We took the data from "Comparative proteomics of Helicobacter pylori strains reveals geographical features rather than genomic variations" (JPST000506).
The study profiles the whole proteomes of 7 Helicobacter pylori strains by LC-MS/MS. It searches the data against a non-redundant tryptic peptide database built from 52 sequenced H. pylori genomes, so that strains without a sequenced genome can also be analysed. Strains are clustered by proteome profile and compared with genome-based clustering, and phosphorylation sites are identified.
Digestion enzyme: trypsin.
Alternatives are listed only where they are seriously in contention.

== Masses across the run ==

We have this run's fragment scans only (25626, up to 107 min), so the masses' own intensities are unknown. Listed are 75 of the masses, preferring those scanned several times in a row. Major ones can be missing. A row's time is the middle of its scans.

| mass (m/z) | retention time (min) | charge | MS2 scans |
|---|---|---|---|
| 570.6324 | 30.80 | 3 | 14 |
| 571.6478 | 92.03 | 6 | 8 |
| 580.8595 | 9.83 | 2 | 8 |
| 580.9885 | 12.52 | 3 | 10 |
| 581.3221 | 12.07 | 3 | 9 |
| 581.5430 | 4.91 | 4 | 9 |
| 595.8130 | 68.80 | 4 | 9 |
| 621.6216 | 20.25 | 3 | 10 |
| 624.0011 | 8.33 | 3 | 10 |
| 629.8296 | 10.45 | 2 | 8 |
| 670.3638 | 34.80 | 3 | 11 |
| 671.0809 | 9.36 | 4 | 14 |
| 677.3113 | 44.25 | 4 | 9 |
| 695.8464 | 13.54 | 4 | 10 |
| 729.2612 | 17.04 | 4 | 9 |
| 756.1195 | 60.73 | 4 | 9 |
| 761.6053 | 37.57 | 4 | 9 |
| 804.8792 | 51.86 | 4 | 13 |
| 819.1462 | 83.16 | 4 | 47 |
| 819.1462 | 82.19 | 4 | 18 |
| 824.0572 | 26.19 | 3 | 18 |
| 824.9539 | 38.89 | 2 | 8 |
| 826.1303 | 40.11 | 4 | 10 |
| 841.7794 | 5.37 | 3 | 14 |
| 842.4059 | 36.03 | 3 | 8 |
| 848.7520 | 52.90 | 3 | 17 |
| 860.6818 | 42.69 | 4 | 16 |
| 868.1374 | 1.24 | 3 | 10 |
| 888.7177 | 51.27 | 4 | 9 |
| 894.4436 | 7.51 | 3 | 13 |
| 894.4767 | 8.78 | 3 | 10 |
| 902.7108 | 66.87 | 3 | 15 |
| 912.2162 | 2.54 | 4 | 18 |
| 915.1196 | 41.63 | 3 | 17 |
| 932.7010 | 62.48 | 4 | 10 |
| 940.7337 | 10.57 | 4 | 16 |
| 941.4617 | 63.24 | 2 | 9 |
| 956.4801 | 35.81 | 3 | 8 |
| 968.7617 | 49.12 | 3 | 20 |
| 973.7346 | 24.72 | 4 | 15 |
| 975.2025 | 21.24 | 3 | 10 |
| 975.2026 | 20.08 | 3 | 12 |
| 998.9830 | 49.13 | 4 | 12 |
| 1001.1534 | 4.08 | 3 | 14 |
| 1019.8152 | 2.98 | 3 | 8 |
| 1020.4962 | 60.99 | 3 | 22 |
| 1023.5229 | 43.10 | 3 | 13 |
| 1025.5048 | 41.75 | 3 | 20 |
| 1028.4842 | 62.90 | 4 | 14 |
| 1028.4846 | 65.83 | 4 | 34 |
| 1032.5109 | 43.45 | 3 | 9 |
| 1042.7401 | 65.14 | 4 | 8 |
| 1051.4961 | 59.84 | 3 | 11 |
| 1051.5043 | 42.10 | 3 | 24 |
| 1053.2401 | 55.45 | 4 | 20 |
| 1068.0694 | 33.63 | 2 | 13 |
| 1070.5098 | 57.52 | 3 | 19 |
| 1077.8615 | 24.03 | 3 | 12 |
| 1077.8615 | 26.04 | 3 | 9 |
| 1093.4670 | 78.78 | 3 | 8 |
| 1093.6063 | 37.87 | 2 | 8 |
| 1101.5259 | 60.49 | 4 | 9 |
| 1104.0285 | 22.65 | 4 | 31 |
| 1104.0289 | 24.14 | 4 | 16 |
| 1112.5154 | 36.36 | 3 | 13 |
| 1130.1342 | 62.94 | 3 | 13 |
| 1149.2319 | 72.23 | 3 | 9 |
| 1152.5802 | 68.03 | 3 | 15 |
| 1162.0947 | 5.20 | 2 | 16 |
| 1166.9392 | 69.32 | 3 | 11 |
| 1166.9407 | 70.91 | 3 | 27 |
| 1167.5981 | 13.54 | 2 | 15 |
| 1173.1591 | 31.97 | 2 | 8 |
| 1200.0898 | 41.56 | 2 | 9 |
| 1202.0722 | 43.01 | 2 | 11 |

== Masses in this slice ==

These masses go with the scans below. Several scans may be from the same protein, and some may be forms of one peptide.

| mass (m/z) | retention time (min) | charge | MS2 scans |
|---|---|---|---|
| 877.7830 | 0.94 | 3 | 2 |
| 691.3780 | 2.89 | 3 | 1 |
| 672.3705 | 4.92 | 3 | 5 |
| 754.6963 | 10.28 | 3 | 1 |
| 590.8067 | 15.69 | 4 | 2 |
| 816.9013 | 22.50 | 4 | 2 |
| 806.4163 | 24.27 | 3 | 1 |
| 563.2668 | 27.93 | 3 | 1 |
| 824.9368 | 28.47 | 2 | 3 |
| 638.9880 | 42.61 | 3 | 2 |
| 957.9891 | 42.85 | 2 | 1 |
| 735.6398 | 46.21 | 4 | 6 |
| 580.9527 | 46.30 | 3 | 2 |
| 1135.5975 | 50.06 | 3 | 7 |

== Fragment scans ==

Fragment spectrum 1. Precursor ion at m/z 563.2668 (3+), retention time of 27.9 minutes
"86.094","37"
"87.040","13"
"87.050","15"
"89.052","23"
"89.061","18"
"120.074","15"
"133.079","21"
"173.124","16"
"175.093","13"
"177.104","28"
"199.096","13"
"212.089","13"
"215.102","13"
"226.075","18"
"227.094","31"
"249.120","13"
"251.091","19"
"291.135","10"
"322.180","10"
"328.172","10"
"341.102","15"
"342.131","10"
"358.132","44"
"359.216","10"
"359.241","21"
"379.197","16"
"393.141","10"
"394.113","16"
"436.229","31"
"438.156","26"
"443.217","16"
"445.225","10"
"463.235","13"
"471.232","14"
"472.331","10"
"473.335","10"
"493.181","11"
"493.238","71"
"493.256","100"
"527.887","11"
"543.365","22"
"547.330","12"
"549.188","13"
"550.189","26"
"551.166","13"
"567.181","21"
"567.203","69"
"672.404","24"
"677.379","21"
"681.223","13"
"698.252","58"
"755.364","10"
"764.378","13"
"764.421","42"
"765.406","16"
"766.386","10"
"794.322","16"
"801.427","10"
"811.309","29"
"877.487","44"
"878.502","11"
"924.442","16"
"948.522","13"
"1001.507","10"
Fragment assignments:
* 493.26 = y5
* 567.20 = b5
* 698.25 = b6
* 877.49 = y9
* 86.09 = imm(L/I)
* 436.23 = y4
* 438.16 = b4
* 677.38 = y7
* 549.19 = b5-18
* 681.22 = b6-17
* 342.13 = internal-DPE
Interpretation: [Gln->pyro-Glu]-QNDPEMILSLAGGGFR, 90%

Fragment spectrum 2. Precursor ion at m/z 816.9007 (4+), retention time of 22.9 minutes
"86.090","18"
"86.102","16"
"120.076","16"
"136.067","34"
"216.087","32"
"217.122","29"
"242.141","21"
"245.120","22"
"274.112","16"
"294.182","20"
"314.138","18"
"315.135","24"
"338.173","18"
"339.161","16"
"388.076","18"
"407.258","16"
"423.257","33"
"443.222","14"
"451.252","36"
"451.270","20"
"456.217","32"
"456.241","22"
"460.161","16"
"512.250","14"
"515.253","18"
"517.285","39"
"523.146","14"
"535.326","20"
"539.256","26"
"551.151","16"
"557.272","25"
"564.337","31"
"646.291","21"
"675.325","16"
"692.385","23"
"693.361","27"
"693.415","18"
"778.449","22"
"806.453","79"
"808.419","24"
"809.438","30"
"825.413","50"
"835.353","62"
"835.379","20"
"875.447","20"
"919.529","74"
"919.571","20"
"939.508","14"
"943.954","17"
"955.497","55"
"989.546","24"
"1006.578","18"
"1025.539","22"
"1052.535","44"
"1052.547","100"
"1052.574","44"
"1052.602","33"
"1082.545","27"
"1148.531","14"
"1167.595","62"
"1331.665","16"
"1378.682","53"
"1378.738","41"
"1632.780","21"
Fragment assignments:
* 1052.55 = y8
* 806.45 = b7
* 919.53 = b8
* 1167.60 = y9
* 955.50 = y7
* 1378.68 = b12
* 557.27 = internal-PPFNT
* 989.55 = b9-17
* 535.33 = y4
* 294.18 = y2
* 451.27 = b4
* 1006.58 = b9
* 943.95 = y15^2
* 407.26 = y3
* 443.22 = internal-QNLS
Interpretation: IISHIQNLSQEDPPFNTYDPFSWQIFK, 45%; else IISHLQNLSQEDPPFNTYDPFSWQIFK, 45%

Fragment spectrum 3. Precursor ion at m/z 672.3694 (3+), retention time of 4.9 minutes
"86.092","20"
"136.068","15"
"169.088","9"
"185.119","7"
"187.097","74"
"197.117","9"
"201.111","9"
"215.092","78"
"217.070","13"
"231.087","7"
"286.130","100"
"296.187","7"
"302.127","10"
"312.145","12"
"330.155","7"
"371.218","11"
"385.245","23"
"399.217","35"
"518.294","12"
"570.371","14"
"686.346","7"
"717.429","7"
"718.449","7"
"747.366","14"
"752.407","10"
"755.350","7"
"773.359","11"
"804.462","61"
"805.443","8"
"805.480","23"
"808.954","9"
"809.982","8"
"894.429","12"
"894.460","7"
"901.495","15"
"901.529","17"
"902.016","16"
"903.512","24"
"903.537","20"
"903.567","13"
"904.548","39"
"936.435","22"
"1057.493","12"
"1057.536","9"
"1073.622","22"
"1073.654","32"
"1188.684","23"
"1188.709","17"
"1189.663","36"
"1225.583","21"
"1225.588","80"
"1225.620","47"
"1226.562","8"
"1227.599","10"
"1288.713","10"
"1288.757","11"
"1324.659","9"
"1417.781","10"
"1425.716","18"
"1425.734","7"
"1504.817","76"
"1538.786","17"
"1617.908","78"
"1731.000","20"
Fragment assignments:
* 804.46 = y7
* 399.22 = b4
* 1073.65 = y10
* 1188.68 = y11
* 903.54 = y8
* 570.37 = y5
* 752.41 = y14^2
* 808.95 = y15^2
* 717.43 = y6
Interpretation: DVAILSEVDGIVSFGKPIR, 90%
Further peaks fit a co-eluting peptide: LKEDAESYLGESVTEAVITVPAYFNDSQRK (5+), giving y6 747.37, b7 773.36, y10 1225.59, y11 1324.66, y13 1538.79

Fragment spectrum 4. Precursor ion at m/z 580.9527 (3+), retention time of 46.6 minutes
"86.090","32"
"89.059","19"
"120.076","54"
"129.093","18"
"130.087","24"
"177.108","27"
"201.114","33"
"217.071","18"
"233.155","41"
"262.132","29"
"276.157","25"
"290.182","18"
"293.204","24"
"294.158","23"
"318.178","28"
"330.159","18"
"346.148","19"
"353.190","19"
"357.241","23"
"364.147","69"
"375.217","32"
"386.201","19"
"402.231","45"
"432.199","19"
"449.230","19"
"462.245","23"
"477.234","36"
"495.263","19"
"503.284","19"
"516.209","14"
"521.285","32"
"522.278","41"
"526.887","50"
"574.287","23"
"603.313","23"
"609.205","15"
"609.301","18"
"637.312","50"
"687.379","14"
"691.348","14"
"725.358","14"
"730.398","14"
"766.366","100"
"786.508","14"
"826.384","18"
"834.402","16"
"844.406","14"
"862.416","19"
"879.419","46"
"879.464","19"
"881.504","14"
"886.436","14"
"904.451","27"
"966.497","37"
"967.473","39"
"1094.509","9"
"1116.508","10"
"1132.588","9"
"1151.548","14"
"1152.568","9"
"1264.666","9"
Fragment assignments:
* 766.37 = y6
* 364.15 = b3
* 637.31 = y5
* 522.28 = y4
* 966.50 = y8
* 477.23 = b4
* 375.22 = y3
* 262.13 = y2
* 130.09 = y1-17
* 386.20 = internal-LGQS
* 862.42 = b8
* 844.41 = b8-18
* 1151.55 = y10
* 1094.51 = y9
* 1264.67 = y11
Interpretation: TDFILGQSLEDFLDK, 99%

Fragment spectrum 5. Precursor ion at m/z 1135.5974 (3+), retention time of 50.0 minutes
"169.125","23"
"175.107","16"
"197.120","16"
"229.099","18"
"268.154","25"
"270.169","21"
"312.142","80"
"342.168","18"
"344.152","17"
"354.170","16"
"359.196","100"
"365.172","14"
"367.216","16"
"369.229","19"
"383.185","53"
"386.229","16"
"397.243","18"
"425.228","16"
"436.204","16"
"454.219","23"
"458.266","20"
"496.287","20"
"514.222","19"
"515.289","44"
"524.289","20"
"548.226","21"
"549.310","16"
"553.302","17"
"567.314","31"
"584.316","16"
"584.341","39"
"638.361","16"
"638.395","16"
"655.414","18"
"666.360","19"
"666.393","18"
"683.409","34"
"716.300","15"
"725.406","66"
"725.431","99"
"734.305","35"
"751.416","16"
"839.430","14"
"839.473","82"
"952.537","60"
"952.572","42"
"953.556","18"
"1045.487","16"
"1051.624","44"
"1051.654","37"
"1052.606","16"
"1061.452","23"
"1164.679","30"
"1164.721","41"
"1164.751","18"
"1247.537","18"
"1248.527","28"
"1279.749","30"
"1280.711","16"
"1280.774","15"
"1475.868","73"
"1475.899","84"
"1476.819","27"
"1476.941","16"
Fragment assignments:
* 725.43 = y7
* 839.47 = y8
* 1475.87 = y14
* 515.29 = y5
* 1051.62 = y10
* 952.57 = y9
* 1164.72 = y11
* 584.34 = b6
* 683.41 = b7
* 567.31 = b6-17
* 1279.75 = y12
* 458.27 = y4
* 655.41 = a7
* 666.39 = b7-17
Interpretation: GIVSNIVPVADMPYTADGEPVDIVLNPLGVPSR, 90%

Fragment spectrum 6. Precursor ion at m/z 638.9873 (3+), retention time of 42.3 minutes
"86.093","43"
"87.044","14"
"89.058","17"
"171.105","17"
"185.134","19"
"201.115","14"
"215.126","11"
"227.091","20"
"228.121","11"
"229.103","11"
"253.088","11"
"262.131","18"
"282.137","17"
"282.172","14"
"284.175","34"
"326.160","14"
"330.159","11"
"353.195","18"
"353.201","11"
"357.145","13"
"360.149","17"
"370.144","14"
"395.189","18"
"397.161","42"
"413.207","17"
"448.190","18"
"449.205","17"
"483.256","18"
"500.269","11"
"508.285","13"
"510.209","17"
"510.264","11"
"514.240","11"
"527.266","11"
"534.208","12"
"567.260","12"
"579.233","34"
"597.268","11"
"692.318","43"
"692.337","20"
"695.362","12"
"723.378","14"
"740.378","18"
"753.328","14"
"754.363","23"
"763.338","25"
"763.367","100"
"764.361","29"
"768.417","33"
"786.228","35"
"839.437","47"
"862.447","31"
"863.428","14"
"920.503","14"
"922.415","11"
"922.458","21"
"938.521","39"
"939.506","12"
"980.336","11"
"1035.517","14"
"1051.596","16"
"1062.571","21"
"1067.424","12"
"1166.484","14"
Fragment assignments:
* 763.37 = y7
* 579.23 = y5
* 862.45 = y8
* 754.36 = b7
* 922.46 = b9-18
* 1062.57 = y10
* 692.34 = y6
* 413.21 = internal-PEVS
* 1035.52 = b10-18
* 510.26 = b5-18
Interpretation: EGLDLPEVSLVAIMDADK, 90%

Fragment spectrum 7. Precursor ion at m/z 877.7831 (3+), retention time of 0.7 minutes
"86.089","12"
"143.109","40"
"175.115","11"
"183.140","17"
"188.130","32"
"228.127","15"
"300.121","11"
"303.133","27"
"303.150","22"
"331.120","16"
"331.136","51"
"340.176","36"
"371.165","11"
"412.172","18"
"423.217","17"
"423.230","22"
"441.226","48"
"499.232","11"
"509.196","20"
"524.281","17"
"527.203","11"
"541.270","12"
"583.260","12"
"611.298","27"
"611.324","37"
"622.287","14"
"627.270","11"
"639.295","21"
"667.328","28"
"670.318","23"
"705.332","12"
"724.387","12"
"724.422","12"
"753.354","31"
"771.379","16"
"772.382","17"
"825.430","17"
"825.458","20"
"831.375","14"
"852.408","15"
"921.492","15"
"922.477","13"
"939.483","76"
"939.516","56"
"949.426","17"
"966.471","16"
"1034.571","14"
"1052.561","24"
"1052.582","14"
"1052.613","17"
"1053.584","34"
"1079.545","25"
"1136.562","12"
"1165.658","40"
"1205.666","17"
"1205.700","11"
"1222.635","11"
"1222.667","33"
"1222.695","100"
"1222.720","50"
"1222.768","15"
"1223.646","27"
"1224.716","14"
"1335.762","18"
Fragment assignments:
* 939.48 = y8
* 1165.66 = y10
* 611.32 = y5
* 1222.67 = y11
* 753.35 = b6-18
* 667.33 = internal-PIETPE
* 670.32 = b5
* 303.15 = a2
* 423.23 = y3
* 825.46 = y7
* 1335.76 = y12
* 1205.67 = y11-17
* 524.28 = y4
* 771.38 = b6
* 921.49 = y8-18
* 1052.58 = y9
* 1034.57 = y9-18
* 922.48 = y8-17
* 724.39 = y6
* 541.27 = b4
Interpretation: [Carbamidomethyl]-IC[Carbamidomethyl]PIETPEGQNIGLINTLSTFTR, 35%; else [Carbamidomethyl]-IC[Carbamidomethyl]PIETPEGQNIGLLNTLSTFTR, 35%

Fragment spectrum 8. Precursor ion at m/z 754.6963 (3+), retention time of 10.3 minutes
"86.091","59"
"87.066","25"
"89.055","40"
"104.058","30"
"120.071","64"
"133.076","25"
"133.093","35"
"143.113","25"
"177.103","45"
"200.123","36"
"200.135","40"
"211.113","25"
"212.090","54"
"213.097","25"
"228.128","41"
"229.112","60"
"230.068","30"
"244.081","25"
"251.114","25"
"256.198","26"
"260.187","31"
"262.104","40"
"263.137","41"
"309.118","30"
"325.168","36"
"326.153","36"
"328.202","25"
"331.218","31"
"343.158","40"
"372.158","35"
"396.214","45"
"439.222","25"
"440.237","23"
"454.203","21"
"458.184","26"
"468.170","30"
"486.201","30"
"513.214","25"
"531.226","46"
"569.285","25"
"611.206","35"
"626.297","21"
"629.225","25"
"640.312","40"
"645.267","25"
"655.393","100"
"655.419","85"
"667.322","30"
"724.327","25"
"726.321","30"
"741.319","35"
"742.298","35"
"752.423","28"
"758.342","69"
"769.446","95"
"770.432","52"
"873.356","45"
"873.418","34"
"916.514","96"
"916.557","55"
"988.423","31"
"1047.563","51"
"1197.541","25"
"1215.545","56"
Fragment assignments:
* 916.51 = y8
* 769.45 = y7
* 655.42 = y6
* 1215.55 = b11
* 1047.56 = y9
* 873.42 = b8
* 752.42 = y7-17
* 1197.54 = b11-18
* 328.20 = y6^2
Interpretation: KLGMDNVDLNDMFNPNIALK, 90%

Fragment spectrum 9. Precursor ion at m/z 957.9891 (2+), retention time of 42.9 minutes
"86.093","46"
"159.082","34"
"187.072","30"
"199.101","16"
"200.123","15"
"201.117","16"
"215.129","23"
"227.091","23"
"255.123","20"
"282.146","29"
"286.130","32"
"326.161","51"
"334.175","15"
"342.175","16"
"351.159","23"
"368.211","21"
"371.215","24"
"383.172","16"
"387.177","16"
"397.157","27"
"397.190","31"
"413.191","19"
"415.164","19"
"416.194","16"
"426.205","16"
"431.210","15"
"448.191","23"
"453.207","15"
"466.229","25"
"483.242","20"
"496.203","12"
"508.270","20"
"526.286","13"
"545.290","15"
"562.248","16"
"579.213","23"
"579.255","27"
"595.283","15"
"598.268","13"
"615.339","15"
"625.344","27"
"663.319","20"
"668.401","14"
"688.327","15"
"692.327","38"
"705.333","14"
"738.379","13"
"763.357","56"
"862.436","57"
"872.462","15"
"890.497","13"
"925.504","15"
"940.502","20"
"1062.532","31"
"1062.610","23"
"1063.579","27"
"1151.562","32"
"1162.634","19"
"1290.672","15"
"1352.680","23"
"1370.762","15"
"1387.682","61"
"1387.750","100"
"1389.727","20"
The same neutral mass as scan 6, in a different charge state. Shared peaks include scan 6's y6, y7 and y8.
Fragment assignments:
* 862.44 = y8
* 763.36 = y7
* 692.33 = y6
* 1062.53 = y10
* 187.07 = b2
* 282.15 = b3-18
* 579.26 = y5
* 1290.67 = y12
Interpretation: EGLDLPEVSLVAIMDADK, 90%

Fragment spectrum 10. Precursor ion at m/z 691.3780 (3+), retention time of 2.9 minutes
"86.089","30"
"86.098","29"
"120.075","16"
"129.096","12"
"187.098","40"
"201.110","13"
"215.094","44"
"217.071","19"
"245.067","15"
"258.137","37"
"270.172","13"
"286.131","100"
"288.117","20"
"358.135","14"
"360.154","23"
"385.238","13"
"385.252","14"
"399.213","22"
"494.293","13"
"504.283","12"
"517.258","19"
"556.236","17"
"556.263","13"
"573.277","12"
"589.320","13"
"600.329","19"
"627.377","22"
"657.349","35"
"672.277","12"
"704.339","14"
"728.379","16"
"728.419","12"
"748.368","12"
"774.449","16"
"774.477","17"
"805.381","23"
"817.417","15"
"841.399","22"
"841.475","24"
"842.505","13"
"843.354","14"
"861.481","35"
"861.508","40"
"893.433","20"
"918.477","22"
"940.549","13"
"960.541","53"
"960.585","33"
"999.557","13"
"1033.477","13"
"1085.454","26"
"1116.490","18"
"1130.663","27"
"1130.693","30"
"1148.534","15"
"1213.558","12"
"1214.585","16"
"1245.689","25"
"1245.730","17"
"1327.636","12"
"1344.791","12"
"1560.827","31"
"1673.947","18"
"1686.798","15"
Fragment assignments:
* 960.54 = y8
* 861.48 = y7
* 1560.83 = y14
* 86.10 = imm(L/I)
* 1130.66 = y10
* 1245.69 = y11
* 728.38 = b7
* 774.45 = y6
* 385.25 = y3
* 494.29 = b5-18
Interpretation: DVAILSEVDGIVSFGK[Carbamidomethyl]PIR, 40%

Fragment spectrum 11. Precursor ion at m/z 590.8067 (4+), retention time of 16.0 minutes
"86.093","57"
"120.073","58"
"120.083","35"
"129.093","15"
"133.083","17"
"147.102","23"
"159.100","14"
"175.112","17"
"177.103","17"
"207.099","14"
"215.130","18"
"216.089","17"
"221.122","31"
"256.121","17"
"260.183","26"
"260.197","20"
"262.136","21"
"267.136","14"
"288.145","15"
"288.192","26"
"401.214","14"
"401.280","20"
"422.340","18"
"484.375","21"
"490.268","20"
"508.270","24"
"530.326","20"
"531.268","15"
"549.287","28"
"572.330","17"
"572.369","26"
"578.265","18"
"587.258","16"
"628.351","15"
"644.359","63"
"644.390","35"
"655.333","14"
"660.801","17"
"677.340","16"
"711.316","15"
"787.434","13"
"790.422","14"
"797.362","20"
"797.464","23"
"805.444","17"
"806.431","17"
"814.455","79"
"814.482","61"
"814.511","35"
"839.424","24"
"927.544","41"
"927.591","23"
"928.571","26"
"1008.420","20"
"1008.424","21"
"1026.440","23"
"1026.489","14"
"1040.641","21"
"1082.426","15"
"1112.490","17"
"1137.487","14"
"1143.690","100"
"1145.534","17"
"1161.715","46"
Fragment assignments:
* 644.36 = y5
* 814.48 = y7
* 86.09 = imm(L/I)
* 927.54 = y8
* 120.08 = imm(F)
* 797.46 = y7-17
* 1026.44 = b10
* 1040.64 = y9
* 1008.42 = b10-18
* 530.33 = y4
* 401.28 = y3
* 797.36 = b8
* 578.27 = b11-18^2
* 660.80 = b12^2
* 587.26 = b11^2
Interpretation: TNATHSNAQTFFILGINEILR, 90%

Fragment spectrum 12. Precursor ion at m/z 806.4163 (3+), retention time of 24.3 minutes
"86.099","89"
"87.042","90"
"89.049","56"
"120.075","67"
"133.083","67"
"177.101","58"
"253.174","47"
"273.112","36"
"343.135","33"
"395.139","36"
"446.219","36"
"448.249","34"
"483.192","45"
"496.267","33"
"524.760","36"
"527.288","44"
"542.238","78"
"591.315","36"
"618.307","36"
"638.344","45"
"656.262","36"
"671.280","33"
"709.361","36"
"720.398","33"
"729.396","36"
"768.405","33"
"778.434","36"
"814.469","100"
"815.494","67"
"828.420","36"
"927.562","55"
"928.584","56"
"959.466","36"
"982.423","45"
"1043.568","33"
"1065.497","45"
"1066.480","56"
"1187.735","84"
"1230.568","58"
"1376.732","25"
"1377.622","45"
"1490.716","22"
Fragment assignments:
* 814.47 = y7
* 86.10 = imm(L/I)
* 1187.74 = y10
* 542.24 = b10^2
* 1230.57 = b11
* 927.56 = y8
* 982.42 = b9
* 1377.62 = b12
* 1490.72 = b13
Interpretation: TNATH[Carbamidomethyl]SNAQTFFILGINEILR, 25%; else [Carbamidomethyl]-TNATHSNAQTFFILGINEILR, 5%

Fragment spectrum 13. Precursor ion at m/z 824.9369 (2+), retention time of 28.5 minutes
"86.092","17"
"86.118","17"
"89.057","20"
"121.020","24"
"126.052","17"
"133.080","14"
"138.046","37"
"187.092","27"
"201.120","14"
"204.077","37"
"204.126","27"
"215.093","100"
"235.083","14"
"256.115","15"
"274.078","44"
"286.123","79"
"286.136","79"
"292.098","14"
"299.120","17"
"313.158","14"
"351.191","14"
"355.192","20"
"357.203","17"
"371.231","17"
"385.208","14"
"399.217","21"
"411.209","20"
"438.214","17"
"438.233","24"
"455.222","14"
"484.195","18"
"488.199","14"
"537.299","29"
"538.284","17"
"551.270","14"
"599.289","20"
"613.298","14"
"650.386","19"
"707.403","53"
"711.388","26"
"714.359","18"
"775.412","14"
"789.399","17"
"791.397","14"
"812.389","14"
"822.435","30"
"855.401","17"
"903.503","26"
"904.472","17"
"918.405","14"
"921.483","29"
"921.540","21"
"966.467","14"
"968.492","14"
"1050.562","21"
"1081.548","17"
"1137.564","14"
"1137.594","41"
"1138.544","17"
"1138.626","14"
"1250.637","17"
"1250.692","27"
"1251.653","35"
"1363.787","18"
Relative to scan 3, this peptide measures about 366.23 Da lighter. Recurring here: scan 3's b4. Shifted by that mass: that scan's y7 to 438.23 (y4 here), y8 to 537.30 (y5 here).
Fragment assignments:
* 286.14 = b3
* 707.40 = y7
* 822.44 = y8
* 537.30 = y5
* 921.48 = y9
* 903.50 = y9-18
* 438.23 = y4
* 399.22 = b4
* 1050.56 = y10
* 650.39 = y6
* 904.47 = y9-17
* 1250.64 = y12
* 385.21 = internal-VDGI
* 1137.56 = y11
Interpretation: DVAILSEVDGIVSFGK, 99%

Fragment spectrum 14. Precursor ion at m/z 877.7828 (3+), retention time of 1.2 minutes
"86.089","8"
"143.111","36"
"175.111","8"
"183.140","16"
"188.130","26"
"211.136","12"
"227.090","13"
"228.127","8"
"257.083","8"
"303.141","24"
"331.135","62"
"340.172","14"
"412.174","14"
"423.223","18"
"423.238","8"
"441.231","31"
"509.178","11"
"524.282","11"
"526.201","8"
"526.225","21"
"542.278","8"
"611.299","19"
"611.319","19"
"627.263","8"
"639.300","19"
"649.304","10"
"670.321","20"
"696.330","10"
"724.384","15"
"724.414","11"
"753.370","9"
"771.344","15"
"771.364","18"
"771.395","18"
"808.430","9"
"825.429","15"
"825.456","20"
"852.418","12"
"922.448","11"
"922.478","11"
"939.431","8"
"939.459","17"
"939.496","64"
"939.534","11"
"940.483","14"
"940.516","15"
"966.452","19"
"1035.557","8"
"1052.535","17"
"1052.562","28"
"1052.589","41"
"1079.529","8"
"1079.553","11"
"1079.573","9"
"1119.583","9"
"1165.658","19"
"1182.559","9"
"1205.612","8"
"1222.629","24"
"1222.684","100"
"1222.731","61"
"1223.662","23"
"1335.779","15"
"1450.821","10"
Fragment assignments:
* 1222.68 = y11
* 939.50 = y8
* 1052.56 = y9
* 1222.63 = y22-17^2
* 526.23 = internal-PEGQN
* 825.46 = y7
* 670.32 = b5
* 1165.66 = y10
* 611.32 = y5
* 771.36 = b6
* 1335.78 = y12
* 524.28 = y4
* 922.48 = y17-17^2
* 922.45 = y8-17
* 724.41 = y6
* 1182.56 = b10
* 753.37 = b6-18
* 808.43 = y7-17
* 1035.56 = y9-17
* 423.24 = y3
Interpretation: [Carbamidomethyl]-IC[Carbamidomethyl]PIETPEGQNIGLINTLSTFTR, 30%; else [Carbamidomethyl]-IC[Carbamidomethyl]PIETPEGQNIGLLNTLSTFTR, 30%; else IC[Carbamidomethyl]PIE[Carbamidomethyl]TPEGQNIGLINTLSTFTR, 5%

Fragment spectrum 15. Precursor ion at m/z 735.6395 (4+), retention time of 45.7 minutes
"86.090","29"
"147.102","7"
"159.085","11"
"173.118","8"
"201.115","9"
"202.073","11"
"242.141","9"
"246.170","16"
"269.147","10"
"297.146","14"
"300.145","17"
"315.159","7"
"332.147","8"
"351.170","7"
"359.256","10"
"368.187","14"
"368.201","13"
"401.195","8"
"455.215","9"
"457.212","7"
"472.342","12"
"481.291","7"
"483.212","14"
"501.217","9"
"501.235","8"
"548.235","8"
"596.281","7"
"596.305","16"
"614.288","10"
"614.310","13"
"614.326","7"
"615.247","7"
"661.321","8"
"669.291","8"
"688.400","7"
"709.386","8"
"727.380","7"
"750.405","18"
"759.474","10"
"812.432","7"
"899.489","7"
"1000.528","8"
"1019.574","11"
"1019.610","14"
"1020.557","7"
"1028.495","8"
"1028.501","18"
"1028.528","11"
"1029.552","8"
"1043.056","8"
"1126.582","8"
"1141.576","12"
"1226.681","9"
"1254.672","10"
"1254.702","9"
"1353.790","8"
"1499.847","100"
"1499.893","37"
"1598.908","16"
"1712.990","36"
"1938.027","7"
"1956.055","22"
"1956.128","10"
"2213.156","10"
Fragment assignments:
* 1499.85 = y13
* 1712.99 = y15
* 1956.06 = y17
* 596.31 = b7-18
* 1598.91 = y14
* 368.19 = b5-18
* 483.21 = b6-18
* 614.31 = b7
* 368.20 = internal-PNR
* 472.34 = y4
* 1019.57 = y9
* 759.47 = y7
* 2213.16 = y19
* 501.24 = b6
* 709.39 = b8-18
* 1126.58 = b21^2
* 1043.06 = y18^2
* 548.24 = internal-PYASE
* 1000.53 = b19-18^2
* 727.38 = b8
* 1938.03 = y17-18
* 315.16 = b4
Interpretation: GGSIADIIQEGWNVPNRIPYASELLVK, 90%

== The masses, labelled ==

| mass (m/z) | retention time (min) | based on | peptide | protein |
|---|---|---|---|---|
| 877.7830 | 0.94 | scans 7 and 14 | [Carbamidomethyl]-IC[Carbamidomethyl]PIETPEGQNIGLINTLSTFTR (only a guess) | rpoBC, if the peptide is right |
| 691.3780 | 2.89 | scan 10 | DVAILSEVDGIVSFGK[Carbamidomethyl]PIR (only a guess) | rpoBC, if the peptide is right |
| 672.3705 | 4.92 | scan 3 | DVAILSEVDGIVSFGKPIR | rpoBC |
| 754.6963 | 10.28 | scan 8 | KLGMDNVDLNDMFNPNIALK | a variant or close relative of Lytic transglycosylase domain-containing protein (A0ABD7CCZ3) |
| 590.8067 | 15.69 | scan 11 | TNATHSNAQTFFILGINEILR | Lytic transglycosylase domain-containing protein (A0ABD7CCZ3) |
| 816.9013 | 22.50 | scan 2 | IISHIQNLSQEDPPFNTYDPFSWQIFK (I or L uncertain) | Lytic transglycosylase domain-containing protein (A0ABD7CCZ3) |
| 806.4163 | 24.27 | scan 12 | TNATH[Carbamidomethyl]SNAQTFFILGINEILR (only a guess) | Lytic transglycosylase domain-containing protein (A0ABD7CCZ3), if the peptide is right |
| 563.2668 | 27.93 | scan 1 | [Gln->pyro-Glu]-QNDPEMILSLAGGGFR | prephenate dehydrogenase (A0AAW9KDS7) |
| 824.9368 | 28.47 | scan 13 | DVAILSEVDGIVSFGK | rpoBC |
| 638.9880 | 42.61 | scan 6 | EGLDLPEVSLVAIMDADK | uvrB |
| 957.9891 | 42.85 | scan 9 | EGLDLPEVSLVAIMDADK | uvrB |
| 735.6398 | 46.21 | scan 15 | GGSIADIIQEGWNVPNRIPYASELLVK | rpoBC |
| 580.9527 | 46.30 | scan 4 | TDFILGQSLEDFLDK | cmoB |
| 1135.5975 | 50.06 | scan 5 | GIVSNIVPVADMPYTADGEPVDIVLNPLGVPSR | rpoBC |

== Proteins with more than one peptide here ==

- Scans 2, 8 and 11: 3 peptides of Lytic transglycosylase domain-containing protein (HGK51_03165, A0ABD7CCZ3) or of its close relatives. Scan 12 may belong here too.
- Scans 3, 5, 13 and 15: 4 peptides of Bifunctional DNA-directed RNA polymerase subunit beta-beta' (rpoBC, O25806). These scans cover residues 1102-1134, 2422-2448 and 2663-2681 of its 2890 residues. Scans 7, 10 and 14 may belong here too.